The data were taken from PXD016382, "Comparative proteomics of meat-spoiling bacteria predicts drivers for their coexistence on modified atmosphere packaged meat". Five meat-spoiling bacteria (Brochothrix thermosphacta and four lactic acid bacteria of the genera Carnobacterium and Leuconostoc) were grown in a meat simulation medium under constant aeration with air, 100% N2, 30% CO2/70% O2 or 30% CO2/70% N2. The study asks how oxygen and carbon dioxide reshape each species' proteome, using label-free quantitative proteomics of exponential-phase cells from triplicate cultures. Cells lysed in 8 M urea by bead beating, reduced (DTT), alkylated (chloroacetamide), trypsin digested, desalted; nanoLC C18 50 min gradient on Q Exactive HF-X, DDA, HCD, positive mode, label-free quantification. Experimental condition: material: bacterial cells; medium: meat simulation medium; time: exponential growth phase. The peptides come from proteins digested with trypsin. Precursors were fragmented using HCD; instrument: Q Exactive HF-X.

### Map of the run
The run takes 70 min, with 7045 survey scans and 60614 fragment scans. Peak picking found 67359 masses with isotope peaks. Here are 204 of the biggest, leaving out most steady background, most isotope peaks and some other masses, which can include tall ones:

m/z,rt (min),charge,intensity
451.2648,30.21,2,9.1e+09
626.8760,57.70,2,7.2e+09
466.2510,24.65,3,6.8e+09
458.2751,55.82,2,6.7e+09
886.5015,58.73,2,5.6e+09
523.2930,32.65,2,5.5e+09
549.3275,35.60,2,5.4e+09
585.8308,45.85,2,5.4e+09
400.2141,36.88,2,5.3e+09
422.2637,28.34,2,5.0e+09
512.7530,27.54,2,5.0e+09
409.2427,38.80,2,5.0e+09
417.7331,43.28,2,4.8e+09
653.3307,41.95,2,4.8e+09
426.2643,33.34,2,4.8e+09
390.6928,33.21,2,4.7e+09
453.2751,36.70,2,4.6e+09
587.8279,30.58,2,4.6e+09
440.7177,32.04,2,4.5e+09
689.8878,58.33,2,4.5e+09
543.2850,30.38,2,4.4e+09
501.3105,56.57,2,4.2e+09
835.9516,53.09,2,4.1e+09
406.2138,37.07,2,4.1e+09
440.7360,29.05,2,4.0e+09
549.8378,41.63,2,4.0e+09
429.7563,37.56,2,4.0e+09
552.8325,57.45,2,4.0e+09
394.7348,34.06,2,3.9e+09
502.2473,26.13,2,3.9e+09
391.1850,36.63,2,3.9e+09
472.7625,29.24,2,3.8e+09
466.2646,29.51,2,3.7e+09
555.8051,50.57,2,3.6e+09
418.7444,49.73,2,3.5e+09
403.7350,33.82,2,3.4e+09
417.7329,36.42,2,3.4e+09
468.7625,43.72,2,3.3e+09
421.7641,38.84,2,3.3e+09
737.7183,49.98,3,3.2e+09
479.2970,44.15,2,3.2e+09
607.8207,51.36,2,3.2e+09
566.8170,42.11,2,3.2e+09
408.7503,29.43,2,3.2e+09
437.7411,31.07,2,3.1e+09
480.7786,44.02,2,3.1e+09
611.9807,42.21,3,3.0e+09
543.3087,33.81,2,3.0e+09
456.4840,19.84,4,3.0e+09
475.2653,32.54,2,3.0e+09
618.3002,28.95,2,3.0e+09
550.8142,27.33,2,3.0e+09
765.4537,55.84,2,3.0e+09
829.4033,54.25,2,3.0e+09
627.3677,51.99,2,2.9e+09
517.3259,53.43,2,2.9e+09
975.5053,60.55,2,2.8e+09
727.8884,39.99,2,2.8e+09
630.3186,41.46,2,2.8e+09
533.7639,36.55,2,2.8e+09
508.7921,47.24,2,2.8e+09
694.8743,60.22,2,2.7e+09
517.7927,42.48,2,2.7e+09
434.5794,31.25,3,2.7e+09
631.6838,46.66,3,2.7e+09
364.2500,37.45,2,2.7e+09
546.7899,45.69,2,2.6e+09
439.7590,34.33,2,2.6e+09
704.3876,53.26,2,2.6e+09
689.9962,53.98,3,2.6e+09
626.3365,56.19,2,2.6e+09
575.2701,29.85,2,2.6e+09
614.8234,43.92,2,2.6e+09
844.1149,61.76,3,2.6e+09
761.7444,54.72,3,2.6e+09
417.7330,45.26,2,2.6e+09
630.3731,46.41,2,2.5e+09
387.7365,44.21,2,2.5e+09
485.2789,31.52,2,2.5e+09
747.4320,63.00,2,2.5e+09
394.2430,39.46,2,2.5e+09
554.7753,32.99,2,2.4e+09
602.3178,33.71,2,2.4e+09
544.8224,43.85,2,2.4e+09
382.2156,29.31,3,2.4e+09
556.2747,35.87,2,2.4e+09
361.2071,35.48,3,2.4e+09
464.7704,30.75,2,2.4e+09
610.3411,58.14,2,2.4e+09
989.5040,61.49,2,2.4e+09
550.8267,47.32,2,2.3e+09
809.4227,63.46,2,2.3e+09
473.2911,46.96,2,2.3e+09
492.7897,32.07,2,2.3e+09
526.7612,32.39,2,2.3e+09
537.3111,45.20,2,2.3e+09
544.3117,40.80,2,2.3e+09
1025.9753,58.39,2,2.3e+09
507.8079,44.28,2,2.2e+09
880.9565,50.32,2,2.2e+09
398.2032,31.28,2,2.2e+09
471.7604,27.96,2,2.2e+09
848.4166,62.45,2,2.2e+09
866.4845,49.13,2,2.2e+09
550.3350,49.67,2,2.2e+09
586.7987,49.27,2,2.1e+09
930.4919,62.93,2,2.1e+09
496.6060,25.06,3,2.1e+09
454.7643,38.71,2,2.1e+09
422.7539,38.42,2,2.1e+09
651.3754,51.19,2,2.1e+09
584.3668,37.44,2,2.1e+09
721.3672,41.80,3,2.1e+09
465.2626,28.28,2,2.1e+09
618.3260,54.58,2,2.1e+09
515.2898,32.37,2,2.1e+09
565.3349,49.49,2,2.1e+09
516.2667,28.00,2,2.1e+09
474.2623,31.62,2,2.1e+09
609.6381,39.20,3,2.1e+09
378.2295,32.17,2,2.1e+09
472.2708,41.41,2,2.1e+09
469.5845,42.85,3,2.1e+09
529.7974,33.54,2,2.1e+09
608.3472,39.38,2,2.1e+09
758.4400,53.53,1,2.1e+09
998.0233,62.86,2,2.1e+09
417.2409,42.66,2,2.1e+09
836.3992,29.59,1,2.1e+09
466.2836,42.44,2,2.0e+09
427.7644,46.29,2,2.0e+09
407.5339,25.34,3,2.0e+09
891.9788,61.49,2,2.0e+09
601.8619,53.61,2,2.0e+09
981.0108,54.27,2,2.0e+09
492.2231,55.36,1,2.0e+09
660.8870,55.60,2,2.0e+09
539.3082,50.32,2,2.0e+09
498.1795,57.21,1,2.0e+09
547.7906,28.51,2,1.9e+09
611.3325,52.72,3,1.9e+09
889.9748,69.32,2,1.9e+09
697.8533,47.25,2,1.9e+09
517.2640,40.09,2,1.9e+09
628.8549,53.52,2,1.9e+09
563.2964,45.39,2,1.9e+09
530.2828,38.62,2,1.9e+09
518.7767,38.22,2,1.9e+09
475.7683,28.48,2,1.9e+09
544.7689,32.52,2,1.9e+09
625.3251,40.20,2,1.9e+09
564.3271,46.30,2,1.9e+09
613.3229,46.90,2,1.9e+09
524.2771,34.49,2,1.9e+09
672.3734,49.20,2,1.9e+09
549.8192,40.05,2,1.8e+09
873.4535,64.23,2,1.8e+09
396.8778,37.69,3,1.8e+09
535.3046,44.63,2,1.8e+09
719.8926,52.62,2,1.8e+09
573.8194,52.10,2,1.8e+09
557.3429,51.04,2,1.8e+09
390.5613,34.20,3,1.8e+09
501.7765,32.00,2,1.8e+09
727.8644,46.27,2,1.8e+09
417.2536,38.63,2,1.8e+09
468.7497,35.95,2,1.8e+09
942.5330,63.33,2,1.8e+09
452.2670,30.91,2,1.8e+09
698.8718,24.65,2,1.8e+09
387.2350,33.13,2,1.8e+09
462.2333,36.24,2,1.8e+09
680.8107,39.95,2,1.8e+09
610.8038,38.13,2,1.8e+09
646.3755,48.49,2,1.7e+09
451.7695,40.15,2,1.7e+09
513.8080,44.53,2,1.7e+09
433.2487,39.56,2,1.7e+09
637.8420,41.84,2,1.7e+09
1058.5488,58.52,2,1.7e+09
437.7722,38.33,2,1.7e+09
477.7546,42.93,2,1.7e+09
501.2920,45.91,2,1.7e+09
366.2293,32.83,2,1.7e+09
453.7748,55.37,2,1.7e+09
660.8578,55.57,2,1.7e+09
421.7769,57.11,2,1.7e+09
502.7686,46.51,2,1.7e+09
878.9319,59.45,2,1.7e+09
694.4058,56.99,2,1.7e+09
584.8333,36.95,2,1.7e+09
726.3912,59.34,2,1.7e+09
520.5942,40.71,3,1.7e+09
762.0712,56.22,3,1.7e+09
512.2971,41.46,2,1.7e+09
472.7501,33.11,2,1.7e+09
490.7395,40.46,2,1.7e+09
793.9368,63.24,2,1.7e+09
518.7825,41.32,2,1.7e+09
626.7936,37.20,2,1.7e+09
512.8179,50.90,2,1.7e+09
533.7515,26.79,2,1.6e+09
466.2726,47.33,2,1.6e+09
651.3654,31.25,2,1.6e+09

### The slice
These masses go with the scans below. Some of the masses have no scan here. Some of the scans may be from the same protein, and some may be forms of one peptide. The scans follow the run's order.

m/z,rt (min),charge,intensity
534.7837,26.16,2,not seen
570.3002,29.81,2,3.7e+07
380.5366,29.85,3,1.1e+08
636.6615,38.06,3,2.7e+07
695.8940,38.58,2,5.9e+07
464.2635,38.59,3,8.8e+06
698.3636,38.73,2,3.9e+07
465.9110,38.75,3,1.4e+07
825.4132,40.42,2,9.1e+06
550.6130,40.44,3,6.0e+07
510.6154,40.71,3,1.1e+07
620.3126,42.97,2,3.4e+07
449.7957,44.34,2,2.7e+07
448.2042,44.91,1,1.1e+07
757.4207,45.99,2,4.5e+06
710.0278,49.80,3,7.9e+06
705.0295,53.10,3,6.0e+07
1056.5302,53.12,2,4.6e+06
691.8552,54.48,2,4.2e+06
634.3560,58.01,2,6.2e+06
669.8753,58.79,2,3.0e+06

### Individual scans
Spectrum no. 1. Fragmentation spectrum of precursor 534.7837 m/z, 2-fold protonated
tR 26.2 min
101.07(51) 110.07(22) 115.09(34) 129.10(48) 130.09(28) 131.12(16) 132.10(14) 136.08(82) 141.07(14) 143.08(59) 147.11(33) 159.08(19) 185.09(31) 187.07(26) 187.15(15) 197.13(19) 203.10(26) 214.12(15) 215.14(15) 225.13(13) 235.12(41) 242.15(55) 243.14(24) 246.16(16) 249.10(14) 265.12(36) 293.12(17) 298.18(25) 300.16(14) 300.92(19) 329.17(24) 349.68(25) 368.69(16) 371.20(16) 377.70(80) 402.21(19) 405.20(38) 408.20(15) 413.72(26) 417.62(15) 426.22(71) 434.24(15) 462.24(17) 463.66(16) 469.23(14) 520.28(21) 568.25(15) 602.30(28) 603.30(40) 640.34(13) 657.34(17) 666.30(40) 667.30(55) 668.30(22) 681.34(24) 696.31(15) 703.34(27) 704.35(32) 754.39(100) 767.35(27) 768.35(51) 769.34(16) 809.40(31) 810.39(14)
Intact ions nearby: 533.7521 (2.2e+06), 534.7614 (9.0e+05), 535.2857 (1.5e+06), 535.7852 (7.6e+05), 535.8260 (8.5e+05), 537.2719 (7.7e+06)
Leading candidate: LQSHSQQQI (0.99)
From: MFS transporter (C122C_0218, A0A9Q3SUS4)
Peak labels:
- 242.15: b2
- 101.07: imm Q
- 405.20: b7++
- 809.40: b7
- 681.34: b6
- 243.14: y2-NH3
- 110.07: imm H
- 371.20: y3-NH3
- 132.10: y1
- 810.39: y7-NH3
- 469.23: b8++
- 225.13: b2-NH3

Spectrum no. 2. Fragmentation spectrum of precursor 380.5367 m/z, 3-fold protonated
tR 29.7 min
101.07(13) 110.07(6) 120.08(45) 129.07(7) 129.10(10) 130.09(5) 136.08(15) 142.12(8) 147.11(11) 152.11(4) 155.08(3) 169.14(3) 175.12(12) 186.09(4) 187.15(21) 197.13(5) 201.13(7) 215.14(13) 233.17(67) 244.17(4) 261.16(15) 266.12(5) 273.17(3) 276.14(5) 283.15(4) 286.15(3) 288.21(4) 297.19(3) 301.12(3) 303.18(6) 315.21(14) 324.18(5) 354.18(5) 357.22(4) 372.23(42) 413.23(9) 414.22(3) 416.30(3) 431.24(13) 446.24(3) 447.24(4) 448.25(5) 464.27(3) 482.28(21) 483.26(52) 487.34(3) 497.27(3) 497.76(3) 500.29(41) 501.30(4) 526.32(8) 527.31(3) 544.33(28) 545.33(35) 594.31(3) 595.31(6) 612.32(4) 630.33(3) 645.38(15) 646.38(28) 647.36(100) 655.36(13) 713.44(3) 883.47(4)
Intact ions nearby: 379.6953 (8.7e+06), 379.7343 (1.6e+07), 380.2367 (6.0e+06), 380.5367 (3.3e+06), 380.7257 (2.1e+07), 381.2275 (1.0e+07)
Leading candidate: AGQDIELTHR (0.90)
From: Transcriptional regulatory protein WalR (C122C_1571, A0A9Q3XTF1)
Peak labels:
- 655.36: y5
- 101.07: a2
- 175.12: y1
- 413.23: y3
- 526.32: y4
- 129.07: b2
- 110.07: imm H
- 883.47: y7
- 497.76: y8-NH3++
- 497.27: y8-H2O++

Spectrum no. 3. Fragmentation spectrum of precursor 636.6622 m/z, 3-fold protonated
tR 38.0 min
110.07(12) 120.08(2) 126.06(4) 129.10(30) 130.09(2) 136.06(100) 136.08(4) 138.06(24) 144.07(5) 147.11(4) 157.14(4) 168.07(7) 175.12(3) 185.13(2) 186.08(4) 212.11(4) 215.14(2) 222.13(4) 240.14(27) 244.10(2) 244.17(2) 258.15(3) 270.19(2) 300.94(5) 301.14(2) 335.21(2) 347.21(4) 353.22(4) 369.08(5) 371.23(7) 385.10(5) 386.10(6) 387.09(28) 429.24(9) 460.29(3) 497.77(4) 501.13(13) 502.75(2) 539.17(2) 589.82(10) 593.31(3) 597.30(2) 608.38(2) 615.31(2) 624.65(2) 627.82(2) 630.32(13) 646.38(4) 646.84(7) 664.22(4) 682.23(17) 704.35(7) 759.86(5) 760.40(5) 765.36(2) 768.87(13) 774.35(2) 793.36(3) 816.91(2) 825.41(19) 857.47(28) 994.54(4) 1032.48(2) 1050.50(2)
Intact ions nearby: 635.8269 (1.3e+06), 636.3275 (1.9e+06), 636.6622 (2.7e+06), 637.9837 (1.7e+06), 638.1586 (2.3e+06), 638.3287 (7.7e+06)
Leading candidate: EKIEDNPSHPNWLATR isolated at M+1 (0.99)
From: Transcriptional regulatory protein WalR (C122C_1571, A0A9Q3XTF1)
Peak labels:
- 857.47: y7
- 240.14: b2-H2O
- 825.41: y14++
- 630.32: parent-H2O+++
- 768.87: y13++
- 110.07: imm H
- 589.82: y10++
- 429.24: y7++
- 646.84: y11++
- 371.23: b3
- 704.35: y12++
- 759.86: y13-H2O++
- 646.38: y5
- 497.77: y8++
- 353.22: b3-H2O
- 347.21: y3
- 994.54: y8
- 175.12: y1
- 258.15: b2
- 593.31: y15+++
- 460.29: y4
- 816.91: y14-NH3++
- 1050.50: b9
- 615.31: b5
- 1032.48: b9-H2O
- 597.30: b5-H2O

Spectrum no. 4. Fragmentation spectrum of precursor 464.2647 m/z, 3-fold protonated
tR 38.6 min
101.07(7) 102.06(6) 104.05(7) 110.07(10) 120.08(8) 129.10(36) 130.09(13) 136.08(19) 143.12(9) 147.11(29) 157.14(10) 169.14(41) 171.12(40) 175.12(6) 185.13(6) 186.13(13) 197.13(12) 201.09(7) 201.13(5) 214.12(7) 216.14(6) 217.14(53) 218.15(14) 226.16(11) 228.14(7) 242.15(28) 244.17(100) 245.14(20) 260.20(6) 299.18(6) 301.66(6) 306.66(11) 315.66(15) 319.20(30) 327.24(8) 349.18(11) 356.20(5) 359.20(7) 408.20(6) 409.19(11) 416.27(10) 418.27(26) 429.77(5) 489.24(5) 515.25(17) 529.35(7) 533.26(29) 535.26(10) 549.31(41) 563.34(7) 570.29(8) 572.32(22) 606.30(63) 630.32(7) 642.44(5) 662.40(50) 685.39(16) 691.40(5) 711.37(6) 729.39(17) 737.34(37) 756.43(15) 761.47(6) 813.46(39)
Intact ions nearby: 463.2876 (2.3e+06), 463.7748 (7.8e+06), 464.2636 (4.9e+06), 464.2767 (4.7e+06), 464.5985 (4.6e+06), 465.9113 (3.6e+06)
Leading candidate: SKSETPVIMVTAK (0.99)
From: Transcriptional regulatory protein WalR (C122C_1571, A0A9Q3XTF1)
Peak labels:
- 662.40: y6
- 549.31: y5
- 129.10: y1-H2O
- 319.20: y3
- 147.11: y1
- 533.26: b5
- 418.27: y4
- 729.39: b7
- 515.25: b5-H2O
- 315.66: b6++
- 218.15: y2
- 130.09: y1-NH3
- 306.66: b6-H2O++
- 104.05: imm M
- 630.32: b6
- 711.37: b7-H2O
- 761.47: y7
- 216.14: b2
- 102.06: imm E
- 201.13: y2-NH3
- 429.77: y8++
- 356.20: b7-H2O++
Likely also present: LGAINVDPK (2+), giving b2 171.12, b3 242.15, y2 244.17, y3 359.20, y6 685.39, y7 756.43, y8 813.46

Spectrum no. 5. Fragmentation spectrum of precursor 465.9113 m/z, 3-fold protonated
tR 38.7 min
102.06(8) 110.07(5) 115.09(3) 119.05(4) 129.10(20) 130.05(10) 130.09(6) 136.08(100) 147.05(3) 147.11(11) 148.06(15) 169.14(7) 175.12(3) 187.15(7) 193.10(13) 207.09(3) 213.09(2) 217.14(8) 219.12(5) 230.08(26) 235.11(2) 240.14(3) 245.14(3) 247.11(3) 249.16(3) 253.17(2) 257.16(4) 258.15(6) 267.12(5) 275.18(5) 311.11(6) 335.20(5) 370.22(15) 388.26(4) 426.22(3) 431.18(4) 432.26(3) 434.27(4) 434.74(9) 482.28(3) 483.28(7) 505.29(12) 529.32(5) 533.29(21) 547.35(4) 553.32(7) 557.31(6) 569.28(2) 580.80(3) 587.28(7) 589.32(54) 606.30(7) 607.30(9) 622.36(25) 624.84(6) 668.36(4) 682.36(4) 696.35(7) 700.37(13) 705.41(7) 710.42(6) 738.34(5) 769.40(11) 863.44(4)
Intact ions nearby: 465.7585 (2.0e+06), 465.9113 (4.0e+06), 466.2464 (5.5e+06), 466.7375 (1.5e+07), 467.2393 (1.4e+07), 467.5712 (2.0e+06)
Leading candidate: RGVGYYLRPDAE (0.99)
From: Transcriptional regulatory protein WalR (C122C_1571, A0A9Q3XTF1)
Peak labels:
- 136.08: imm Y
- 589.32: b10++
- 533.29: b5
- 370.22: b4
- 148.06: y1
- 700.37: y6
- 505.29: a5
- 130.05: y1-H2O
- 102.06: imm E
- 587.28: y5
- 483.28: b8++
- 696.35: b6
- 624.84: b11++
- 863.44: y7
- 668.36: a6
- 682.36: y6-H2O
- 431.18: y4
- 580.80: b10-NH3++
- 482.28: LRPD internal
- 569.28: y5-H2O
- 213.09: PD internal

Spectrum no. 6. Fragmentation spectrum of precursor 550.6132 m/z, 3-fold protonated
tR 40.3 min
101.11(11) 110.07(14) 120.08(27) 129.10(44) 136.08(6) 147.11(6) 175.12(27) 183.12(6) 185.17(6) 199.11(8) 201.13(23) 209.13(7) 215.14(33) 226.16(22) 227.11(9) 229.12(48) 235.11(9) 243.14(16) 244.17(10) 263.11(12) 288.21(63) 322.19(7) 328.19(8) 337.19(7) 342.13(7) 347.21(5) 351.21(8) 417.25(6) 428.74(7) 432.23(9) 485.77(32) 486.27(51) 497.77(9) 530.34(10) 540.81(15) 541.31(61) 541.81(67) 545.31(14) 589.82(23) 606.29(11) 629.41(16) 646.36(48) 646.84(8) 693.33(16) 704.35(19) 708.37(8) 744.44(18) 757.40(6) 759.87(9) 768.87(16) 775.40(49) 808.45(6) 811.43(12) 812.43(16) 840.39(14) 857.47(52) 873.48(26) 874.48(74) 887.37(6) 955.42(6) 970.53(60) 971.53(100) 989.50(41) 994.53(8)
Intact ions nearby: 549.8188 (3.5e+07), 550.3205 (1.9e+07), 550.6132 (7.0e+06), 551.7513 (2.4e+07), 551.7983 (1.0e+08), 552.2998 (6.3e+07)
Leading candidate: IEDNPSHPNWLATR (0.99)
From: Transcriptional regulatory protein WalR (C122C_1571, A0A9Q3XTF1)
Peak labels:
- 857.47: y7
- 215.14: a2
- 175.12: y1
- 589.82: y10++
- 704.35: y12++
- 243.14: b2
- 768.87: y13++
- 110.07: imm H
- 497.77: y8++
- 759.87: y13-H2O++
- 646.84: y11++
- 994.53: y8
- 347.21: y3
Likely also present: KPEDVLEIR (2+), giving b2 226.16, y2 288.21, y3 417.25, y4 530.34, y5 629.41, y6 744.44, b7 811.43, y7 873.48, y8 970.53

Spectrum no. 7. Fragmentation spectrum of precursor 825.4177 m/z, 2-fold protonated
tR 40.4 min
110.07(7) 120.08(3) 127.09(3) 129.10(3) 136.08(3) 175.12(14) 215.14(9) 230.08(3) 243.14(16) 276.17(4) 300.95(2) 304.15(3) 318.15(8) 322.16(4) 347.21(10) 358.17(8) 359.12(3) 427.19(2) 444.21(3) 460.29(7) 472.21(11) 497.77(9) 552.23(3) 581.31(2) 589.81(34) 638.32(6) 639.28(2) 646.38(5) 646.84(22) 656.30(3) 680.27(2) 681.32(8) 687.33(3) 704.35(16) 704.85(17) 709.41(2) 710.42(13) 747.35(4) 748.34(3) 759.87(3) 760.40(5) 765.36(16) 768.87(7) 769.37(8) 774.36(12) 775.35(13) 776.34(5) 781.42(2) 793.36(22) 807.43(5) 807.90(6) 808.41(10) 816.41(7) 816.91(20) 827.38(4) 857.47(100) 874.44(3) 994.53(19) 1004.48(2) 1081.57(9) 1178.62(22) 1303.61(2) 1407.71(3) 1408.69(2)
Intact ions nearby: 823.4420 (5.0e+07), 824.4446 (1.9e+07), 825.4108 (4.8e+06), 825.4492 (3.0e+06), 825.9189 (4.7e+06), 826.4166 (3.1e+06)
Same neutral mass as scan 6, in a different charge state and at about the same time. Recurring here: scan 6's y3, y7, y8, y8++, y10++, y11++, y12++ and y13++.
Leading candidate: IEDNPSHPNWLATR (0.99)
From: Transcriptional regulatory protein WalR (C122C_1571, A0A9Q3XTF1)
Peak labels:
- 857.47: y7
- 589.81: y10++
- 793.36: b7
- 646.84: y11++
- 1178.62: y10
- 816.91: parent-NH3++
- 994.53: y8
- 704.85: y12++ isotope
- 704.35: y12++
- 243.14: b2
- 765.36: a7
- 175.12: y1
- 775.35: b7-H2O
- 472.21: b4
- 347.21: y3
- 1081.57: y9
- 497.77: y8++
- 215.14: a2
- 358.17: b3
- 769.37: y13++ isotope
- 110.07: imm H
- 768.87: y13++
- 460.29: y4
- 816.41: parent-H2O++
- 638.32: y11-NH3++
- 646.38: y5
- 276.17: y2
- 322.16: PSH internal
- 656.30: b6
- 359.12: EDN internal
- 444.21: a4
- 759.87: y13-H2O++
- 552.23: b5-NH3
- 304.15: PSH-H2O internal
- 230.08: DN internal
- 639.28: b6-NH3
- 1303.61: b11
- 581.31: y10-NH3++

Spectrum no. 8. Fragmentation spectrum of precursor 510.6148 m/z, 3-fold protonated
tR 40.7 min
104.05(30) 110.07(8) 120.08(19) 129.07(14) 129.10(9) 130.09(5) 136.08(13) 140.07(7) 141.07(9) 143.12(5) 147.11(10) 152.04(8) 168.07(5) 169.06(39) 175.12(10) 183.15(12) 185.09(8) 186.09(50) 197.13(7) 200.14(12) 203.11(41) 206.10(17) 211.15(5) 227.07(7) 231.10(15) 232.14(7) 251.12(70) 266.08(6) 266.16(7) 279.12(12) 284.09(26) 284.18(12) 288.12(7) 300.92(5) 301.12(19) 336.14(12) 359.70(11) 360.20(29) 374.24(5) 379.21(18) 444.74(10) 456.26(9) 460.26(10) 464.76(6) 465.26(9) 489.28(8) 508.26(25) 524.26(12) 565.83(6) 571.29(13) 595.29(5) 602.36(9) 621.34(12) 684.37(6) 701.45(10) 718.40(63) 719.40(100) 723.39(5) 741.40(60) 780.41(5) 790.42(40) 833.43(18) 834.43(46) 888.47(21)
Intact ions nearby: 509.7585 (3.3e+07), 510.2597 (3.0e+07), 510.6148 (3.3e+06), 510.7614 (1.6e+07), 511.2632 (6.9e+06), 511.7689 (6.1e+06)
Leading candidate: NLVSHGTALITTM(+15.99)R (0.60)
From: MFS transporter (C122C_0218, A0A9Q3SUS4), if the peptide is right
Peak labels:
- 104.05: imm M
- 524.26: y4
- 200.14: a2
- 175.12: y1
- 110.07: imm H
- 489.28: parent-CH4SO+++
- 780.41: b8

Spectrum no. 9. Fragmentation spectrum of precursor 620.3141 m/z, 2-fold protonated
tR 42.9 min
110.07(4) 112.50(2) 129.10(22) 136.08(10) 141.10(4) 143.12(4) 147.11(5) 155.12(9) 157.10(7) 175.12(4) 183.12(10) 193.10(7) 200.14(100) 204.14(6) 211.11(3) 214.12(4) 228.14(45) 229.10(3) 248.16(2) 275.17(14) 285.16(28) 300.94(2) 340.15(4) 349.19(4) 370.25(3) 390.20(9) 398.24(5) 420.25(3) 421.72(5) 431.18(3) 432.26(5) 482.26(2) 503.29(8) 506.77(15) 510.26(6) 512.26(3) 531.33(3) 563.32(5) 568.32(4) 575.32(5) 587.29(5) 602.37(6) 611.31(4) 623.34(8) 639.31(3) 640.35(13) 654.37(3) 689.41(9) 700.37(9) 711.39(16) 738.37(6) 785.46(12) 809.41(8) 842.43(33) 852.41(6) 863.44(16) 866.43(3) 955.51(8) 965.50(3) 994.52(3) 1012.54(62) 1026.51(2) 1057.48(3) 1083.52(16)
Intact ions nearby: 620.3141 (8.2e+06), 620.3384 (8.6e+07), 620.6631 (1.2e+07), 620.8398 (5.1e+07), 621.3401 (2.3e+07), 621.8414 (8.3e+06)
Against scan 5, this peptide measures about 156.10 Da lighter. The peaks in common include scan 5's y4, y5, y6 and y7. Shifted by that mass: scan 5's b4 to 214.12 (b3 here).
Leading candidate: GVGYYLRPDAE (0.90)
From: Transcriptional regulatory protein WalR (C122C_1571, A0A9Q3XTF1)
Peak labels:
- 129.10: a2
- 863.44: y7
- 1083.52: y9
- 136.08: imm Y
- 700.37: y6
- 157.10: b2
- 587.29: y5
- 214.12: b3
- 611.31: parent-H2O++
- 431.18: y4
Likely also present: NIGIMAHIDAGK (2+), giving y1 147.11, y2 204.14, b2 228.14, y3 275.17, b3 285.16, y4 390.20, b4 398.24, y5 503.29, y6 640.35, y7 711.39, y8 842.43, y9 955.51, b9 965.50, y10 1012.54

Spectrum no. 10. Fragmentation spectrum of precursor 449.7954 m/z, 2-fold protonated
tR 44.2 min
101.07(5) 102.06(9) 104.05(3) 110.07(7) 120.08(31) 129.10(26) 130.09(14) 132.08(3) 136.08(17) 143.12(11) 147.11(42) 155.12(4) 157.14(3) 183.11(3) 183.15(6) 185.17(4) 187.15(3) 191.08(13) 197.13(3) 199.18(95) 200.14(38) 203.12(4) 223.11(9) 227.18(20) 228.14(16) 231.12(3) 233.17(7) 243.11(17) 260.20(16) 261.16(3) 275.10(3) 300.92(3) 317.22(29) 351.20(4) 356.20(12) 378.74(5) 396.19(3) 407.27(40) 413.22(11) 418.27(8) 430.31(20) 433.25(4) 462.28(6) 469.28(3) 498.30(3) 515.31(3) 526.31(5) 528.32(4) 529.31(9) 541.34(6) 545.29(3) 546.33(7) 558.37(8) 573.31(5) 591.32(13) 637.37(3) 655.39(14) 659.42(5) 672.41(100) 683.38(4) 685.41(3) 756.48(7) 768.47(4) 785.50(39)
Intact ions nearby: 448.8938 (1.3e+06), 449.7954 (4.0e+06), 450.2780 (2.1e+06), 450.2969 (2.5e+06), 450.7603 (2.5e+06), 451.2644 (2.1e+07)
Leading candidate: LLNQIGLK (0.99)
From: MFS transporter (C122C_0218, A0A9Q3SUS4)
Peak labels:
- 672.41: y6
- 199.18: a2
- 147.11: y1
- 785.50: y7
- 200.14: LN-CO internal
- 317.22: y3
- 129.10: y1-H2O
- 430.31: y4
- 227.18: b2
- 243.11: NQ internal
- 260.20: y2
- 228.14: LN internal
- 655.39: y6-NH3
- 130.09: y1-NH3
- 356.20: LNQ internal
- 413.22: NQIG internal
- 558.37: y5
- 541.34: y5-NH3
- 101.07: imm Q
- 768.47: y7-NH3
- 469.28: b4
Likely also present: KSVFEPLQTGIK (3+), giving y4 418.27, b4 462.28, y5 546.33, b5 591.32, y6 659.42, y7 756.48

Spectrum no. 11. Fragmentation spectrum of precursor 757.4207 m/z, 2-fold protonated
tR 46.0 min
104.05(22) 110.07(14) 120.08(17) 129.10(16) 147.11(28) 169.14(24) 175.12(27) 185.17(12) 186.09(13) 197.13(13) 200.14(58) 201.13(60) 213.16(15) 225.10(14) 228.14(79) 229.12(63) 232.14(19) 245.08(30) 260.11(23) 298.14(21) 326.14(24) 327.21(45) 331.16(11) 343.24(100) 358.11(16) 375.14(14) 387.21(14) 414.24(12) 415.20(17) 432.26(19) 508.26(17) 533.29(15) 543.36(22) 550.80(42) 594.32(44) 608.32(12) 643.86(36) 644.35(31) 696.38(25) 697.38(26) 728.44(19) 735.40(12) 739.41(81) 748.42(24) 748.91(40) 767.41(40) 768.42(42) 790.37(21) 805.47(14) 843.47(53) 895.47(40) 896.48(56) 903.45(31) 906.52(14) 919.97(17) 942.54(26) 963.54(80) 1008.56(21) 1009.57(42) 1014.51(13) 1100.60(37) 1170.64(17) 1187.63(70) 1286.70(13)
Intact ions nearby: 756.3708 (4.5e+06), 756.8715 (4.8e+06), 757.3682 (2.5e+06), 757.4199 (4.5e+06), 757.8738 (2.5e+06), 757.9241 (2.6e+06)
Leading candidate: NLVSHGTALITTMR (0.99)
From: MFS transporter (C122C_0218, A0A9Q3SUS4)
Peak labels:
- 963.54: y9
- 228.14: b2
- 1187.63: y11
- 200.14: a2
- 327.21: b3
- 594.32: y11++
- 550.80: y10++
- 748.91: parent-NH3++
- 1100.60: y10
- 643.86: y12++
- 175.12: y1
- 748.42: parent-H2O++
- 104.05: imm M
- 508.26: y4
- 533.29: b5-H2O
- 110.07: imm H
- 805.47: y7
- 906.52: y8
- 1286.70: y12
- 608.32: b6
- 414.24: b4
Likely also present: EDMQLQATYSLGR (2+), giving y2 232.14, b2 245.08, y4 432.26, y6 696.38, y7 767.41, y8 895.47, y9 1008.56

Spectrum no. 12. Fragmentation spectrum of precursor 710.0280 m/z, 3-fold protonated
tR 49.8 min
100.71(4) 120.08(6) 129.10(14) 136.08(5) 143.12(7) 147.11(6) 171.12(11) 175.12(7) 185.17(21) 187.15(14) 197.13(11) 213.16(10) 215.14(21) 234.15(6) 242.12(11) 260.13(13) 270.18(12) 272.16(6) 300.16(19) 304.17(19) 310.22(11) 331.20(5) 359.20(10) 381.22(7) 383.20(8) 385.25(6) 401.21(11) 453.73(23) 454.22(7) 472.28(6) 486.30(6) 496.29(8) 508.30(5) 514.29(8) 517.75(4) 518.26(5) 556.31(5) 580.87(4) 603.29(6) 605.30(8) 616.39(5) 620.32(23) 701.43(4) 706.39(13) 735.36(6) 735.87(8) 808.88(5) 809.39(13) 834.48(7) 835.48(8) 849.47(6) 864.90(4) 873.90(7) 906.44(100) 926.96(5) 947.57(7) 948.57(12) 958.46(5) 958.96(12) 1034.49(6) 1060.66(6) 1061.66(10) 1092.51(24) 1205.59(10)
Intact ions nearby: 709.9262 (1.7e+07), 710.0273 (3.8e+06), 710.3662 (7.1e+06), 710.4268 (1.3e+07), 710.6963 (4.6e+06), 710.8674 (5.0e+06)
Leading candidate: VLGLEM(+15.99)GADDYVTKPFSNR (0.90)
From: Transcriptional regulatory protein WalR (C122C_1571, A0A9Q3XTF1)
Peak labels:
- 620.32: y5
- 185.17: a2
- 270.18: b3
- 213.16: b2
- 735.87: y13++ isotope
- 175.12: y1
- 849.47: y7
- 603.29: y5-NH3
- 735.36: y13++
- 120.08: imm F
- 136.08: imm Y
- 808.88: y14++
- 556.31: y9++
- 958.46: y17++
- 864.90: y15-NH3++
Likely also present: TSAVLLKPIDFSK (2+), giving y1 147.11, y2 234.15, b3 260.13, b4 359.20, y3 381.22, b5 472.28, y6 706.39, y7 834.48, y8 947.57, y9 1060.66

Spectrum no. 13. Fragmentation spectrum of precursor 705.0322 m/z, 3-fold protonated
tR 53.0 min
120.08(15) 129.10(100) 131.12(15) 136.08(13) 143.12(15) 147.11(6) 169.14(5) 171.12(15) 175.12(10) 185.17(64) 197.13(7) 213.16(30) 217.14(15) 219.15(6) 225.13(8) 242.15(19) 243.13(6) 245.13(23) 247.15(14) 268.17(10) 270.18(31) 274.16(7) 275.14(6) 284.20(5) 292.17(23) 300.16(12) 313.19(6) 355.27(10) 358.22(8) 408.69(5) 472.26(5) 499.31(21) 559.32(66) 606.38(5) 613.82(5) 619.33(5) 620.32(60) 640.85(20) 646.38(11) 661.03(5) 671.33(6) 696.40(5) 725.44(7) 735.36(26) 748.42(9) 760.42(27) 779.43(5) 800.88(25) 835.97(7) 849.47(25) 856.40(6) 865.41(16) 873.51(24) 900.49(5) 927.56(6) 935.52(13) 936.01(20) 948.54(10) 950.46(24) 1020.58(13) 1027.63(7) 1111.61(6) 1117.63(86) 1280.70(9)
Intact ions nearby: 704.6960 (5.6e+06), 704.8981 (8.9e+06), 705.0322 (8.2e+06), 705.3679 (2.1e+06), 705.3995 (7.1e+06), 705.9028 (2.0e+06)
Leading candidate: VLGLEMGADDYVTKPFSNR isolated at M+1 (0.99)
From: Transcriptional regulatory protein WalR (C122C_1571, A0A9Q3XTF1)
Peak labels:
- 185.17: a2
- 620.32: y5
- 270.18: b3
- 213.16: b2
- 735.36: y13++
- 800.88: y14++
- 849.47: y7
- 950.46: y17++
- 865.41: y15++
- 120.08: imm F
- 136.08: imm Y
- 300.16: GLE internal
- 175.12: y1
- 948.54: y8
- 748.42: y6
- 856.40: y15-H2O++
- 1111.61: y9
- 671.33: y11++
- 284.20: LGL internal
- 613.82: y10++

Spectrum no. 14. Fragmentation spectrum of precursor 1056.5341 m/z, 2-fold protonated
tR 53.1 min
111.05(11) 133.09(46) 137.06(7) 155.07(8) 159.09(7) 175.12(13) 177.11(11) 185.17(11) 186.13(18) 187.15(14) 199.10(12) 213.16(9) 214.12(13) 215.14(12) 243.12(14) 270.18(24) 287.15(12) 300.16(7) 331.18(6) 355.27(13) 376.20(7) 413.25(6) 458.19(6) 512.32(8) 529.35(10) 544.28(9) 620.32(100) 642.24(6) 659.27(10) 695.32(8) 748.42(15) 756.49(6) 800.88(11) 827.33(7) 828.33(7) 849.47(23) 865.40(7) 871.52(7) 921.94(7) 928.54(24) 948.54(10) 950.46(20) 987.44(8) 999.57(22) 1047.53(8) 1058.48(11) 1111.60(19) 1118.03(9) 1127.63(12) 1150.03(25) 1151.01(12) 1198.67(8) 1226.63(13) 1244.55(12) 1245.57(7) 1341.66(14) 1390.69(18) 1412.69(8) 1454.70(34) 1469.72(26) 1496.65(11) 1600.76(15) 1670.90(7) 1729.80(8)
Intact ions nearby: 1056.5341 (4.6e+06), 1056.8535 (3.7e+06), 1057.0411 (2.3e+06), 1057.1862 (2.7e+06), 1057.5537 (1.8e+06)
Compared with scan 12, the neutral mass is about 16.01 Da lighter. Shared peaks include scan 12's b2, b3, y1, y5 and y7. Shifted by that mass, divided by the ion's charge: that scan's y14++ to 800.88, y17++ to 950.46.
Leading candidate: VLGLEMGADDYVTKPFSNR (0.90)
From: Transcriptional regulatory protein WalR (C122C_1571, A0A9Q3XTF1)
Peak labels:
- 620.32: y5
- 1469.72: y13
- 270.18: b3
- 849.47: y7
- 950.46: y17++
- 1111.60: y9
- 748.42: y6
- 1600.76: y14
- 1341.66: y11
- 175.12: y1
- 1226.63: y10
- 185.17: a2
- 800.88: y14++
- 948.54: y8
- 213.16: b2
- 1729.80: y15
- 1412.69: y12
- 512.32: b5
- 1047.53: parent-H2O++
- 921.94: y16++
- 376.20: y3
- 865.40: y15++
- 300.16: GLE internal
- 413.25: LGLE internal

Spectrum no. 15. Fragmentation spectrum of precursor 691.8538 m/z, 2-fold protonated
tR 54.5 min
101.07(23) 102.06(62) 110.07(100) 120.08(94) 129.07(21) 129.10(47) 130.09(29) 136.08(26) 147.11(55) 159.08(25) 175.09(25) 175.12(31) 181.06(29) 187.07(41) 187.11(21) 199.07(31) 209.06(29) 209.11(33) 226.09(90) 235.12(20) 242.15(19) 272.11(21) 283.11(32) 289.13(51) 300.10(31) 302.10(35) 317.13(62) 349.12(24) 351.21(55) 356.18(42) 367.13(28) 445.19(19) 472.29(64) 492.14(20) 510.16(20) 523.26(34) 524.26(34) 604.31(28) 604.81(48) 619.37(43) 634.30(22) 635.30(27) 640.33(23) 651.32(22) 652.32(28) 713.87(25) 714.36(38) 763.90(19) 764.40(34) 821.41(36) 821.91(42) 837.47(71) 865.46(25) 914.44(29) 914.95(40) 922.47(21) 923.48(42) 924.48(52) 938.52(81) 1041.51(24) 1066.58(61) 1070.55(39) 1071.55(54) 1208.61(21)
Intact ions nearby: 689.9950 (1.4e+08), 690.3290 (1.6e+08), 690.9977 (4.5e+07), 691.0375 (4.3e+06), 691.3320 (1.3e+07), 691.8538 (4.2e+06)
Leading candidate: no peptide assigned

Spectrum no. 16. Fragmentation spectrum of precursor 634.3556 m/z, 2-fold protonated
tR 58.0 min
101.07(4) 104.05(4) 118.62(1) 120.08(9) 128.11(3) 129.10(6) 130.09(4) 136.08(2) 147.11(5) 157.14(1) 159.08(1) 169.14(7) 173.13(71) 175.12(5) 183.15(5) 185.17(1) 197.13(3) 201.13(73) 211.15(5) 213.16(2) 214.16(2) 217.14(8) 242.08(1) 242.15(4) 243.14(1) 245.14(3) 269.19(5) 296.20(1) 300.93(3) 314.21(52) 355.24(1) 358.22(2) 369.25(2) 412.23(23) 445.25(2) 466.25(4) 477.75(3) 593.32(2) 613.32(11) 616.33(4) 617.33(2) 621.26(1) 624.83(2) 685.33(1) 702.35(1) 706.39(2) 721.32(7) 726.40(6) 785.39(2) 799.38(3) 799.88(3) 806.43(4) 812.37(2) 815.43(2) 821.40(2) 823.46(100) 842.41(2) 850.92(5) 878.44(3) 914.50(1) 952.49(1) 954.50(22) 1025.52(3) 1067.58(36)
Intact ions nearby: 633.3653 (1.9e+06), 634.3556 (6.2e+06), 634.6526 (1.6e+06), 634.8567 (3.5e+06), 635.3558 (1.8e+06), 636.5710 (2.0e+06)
Leading candidate: TVLMPLFYQR (0.99)
From: MFS transporter (C122C_0218, A0A9Q3SUS4)
Peak labels:
- 823.46: y6
- 201.13: b2
- 173.13: a2
- 314.21: b3
- 1067.58: y8
- 412.23: y6++
- 954.50: y7
- 613.32: y4
- 120.08: imm F
- 217.14: LM-CO internal
- 726.40: y5
- 175.12: y1
- 211.15: PL internal
- 183.15: PL-CO internal
- 104.05: imm M
- 466.25: y3
- 806.43: y6-NH3
- 101.07: imm Q
- 245.14: LM internal
- 477.75: y7++
- 358.22: PLF internal
- 136.08: imm Y
- 445.25: b4
- 213.16: VL internal
- 296.20: b3-H2O
- 185.17: VL-CO internal

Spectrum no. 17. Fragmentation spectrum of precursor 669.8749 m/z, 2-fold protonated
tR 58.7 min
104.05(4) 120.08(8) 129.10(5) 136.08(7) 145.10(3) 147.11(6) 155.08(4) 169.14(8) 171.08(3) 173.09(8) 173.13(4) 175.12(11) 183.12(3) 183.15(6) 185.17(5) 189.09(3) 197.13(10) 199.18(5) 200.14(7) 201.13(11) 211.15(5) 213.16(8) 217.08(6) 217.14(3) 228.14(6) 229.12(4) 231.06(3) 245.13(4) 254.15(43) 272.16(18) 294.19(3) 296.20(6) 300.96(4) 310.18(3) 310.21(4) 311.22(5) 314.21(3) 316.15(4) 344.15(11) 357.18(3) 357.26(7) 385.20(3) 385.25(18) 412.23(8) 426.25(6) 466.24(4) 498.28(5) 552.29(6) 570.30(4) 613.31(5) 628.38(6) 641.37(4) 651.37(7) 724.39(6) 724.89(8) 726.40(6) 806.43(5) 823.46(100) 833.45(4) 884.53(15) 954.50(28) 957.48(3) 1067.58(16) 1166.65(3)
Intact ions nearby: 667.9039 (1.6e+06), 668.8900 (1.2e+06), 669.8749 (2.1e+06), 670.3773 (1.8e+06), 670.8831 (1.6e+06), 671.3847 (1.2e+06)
Against scan 16, this peptide measures about 71.04 Da heavier. The peaks in common include that scan's y1, y3, y4, y5, y6, y6++, y7 and y8. Moved by the same mass: scan 16's b2 to 272.16 (b3 here), b3 to 385.25 (b4 here).
Leading candidate: ATVLMPLFYQR (0.99)
From: MFS transporter (C122C_0218, A0A9Q3SUS4)
Peak labels:
- 823.46: y6
- 254.15: b3-H2O
- 954.50: y7
- 272.16: b3
- 385.25: b4
- 1067.58: y8
- 201.13: TV internal
- 175.12: y1
- 412.23: y6++
- 213.16: VL internal
- 173.09: b2
- 120.08: imm F
- 136.08: imm Y
- 183.15: PL-CO internal
- 296.20: TVL-H2O internal
- 552.29: LFYQ internal
- 726.40: y5
- 185.17: VL-CO internal
- 211.15: PL internal
- 613.31: y4
- 498.28: b5-H2O
- 806.43: y6-NH3
- 245.13: LM internal
- 104.05: imm M
- 173.13: TV-CO internal
- 466.24: y3
- 155.08: b2-H2O
- 183.12: TV-H2O internal
- 314.21: TVL internal
- 145.10: a2
- 217.14: LM-CO internal
- 1166.65: y9

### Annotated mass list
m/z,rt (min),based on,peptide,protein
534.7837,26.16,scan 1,LQSHSQQQI,MFS transporter (A0A9Q3SUS4)
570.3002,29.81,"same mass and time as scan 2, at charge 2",AGQDIELTHR,Transcriptional regulatory protein WalR (A0A9Q3XTF1)
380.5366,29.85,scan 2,AGQDIELTHR,Transcriptional regulatory protein WalR (A0A9Q3XTF1)
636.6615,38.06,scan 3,EKIEDNPSHPNWLATR isolated at M+1,Transcriptional regulatory protein WalR (A0A9Q3XTF1)
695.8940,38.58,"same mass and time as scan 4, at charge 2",SKSETPVIMVTAK,Transcriptional regulatory protein WalR (A0A9Q3XTF1)
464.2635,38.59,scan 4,SKSETPVIMVTAK,Transcriptional regulatory protein WalR (A0A9Q3XTF1)
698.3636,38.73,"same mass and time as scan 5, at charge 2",RGVGYYLRPDAE,Transcriptional regulatory protein WalR (A0A9Q3XTF1)
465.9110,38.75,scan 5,RGVGYYLRPDAE,Transcriptional regulatory protein WalR (A0A9Q3XTF1)
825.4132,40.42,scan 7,IEDNPSHPNWLATR,Transcriptional regulatory protein WalR (A0A9Q3XTF1)
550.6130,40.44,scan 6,IEDNPSHPNWLATR,Transcriptional regulatory protein WalR (A0A9Q3XTF1)
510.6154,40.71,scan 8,NLVSHGTALITTM(+15.99)R (uncertain),"MFS transporter (A0A9Q3SUS4), if the peptide is right"
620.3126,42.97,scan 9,GVGYYLRPDAE,Transcriptional regulatory protein WalR (A0A9Q3XTF1)
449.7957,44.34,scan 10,LLNQIGLK,MFS transporter (A0A9Q3SUS4)
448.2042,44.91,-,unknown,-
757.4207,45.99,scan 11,NLVSHGTALITTMR,MFS transporter (A0A9Q3SUS4)
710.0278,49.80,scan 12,VLGLEM(+15.99)GADDYVTKPFSNR,Transcriptional regulatory protein WalR (A0A9Q3XTF1)
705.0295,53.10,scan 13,VLGLEMGADDYVTKPFSNR isolated at M+1,Transcriptional regulatory protein WalR (A0A9Q3XTF1)
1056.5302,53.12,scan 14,VLGLEMGADDYVTKPFSNR,Transcriptional regulatory protein WalR (A0A9Q3XTF1)
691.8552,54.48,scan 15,unknown,-
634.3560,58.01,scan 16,TVLMPLFYQR,MFS transporter (A0A9Q3SUS4)
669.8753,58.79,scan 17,ATVLMPLFYQR,MFS transporter (A0A9Q3SUS4)

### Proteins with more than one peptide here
- Scans 1, 10, 11, 16 and 17: 5 peptides of MFS transporter (C122C_0218, A0A9Q3SUS4). These scans cover residues 279-289, 319-326, 383-396 and 445-453 of its 453 residues. Scan 8 may belong here too.
- Scans 2, 3, 4, 5, 6, 7, 9, 12, 13 and 14: 7 peptides of Transcriptional regulatory protein WalR (C122C_1571, A0A9Q3XTF1). These scans cover residues 69-81, 88-106, 153-162 and 208-235 of its 235 residues.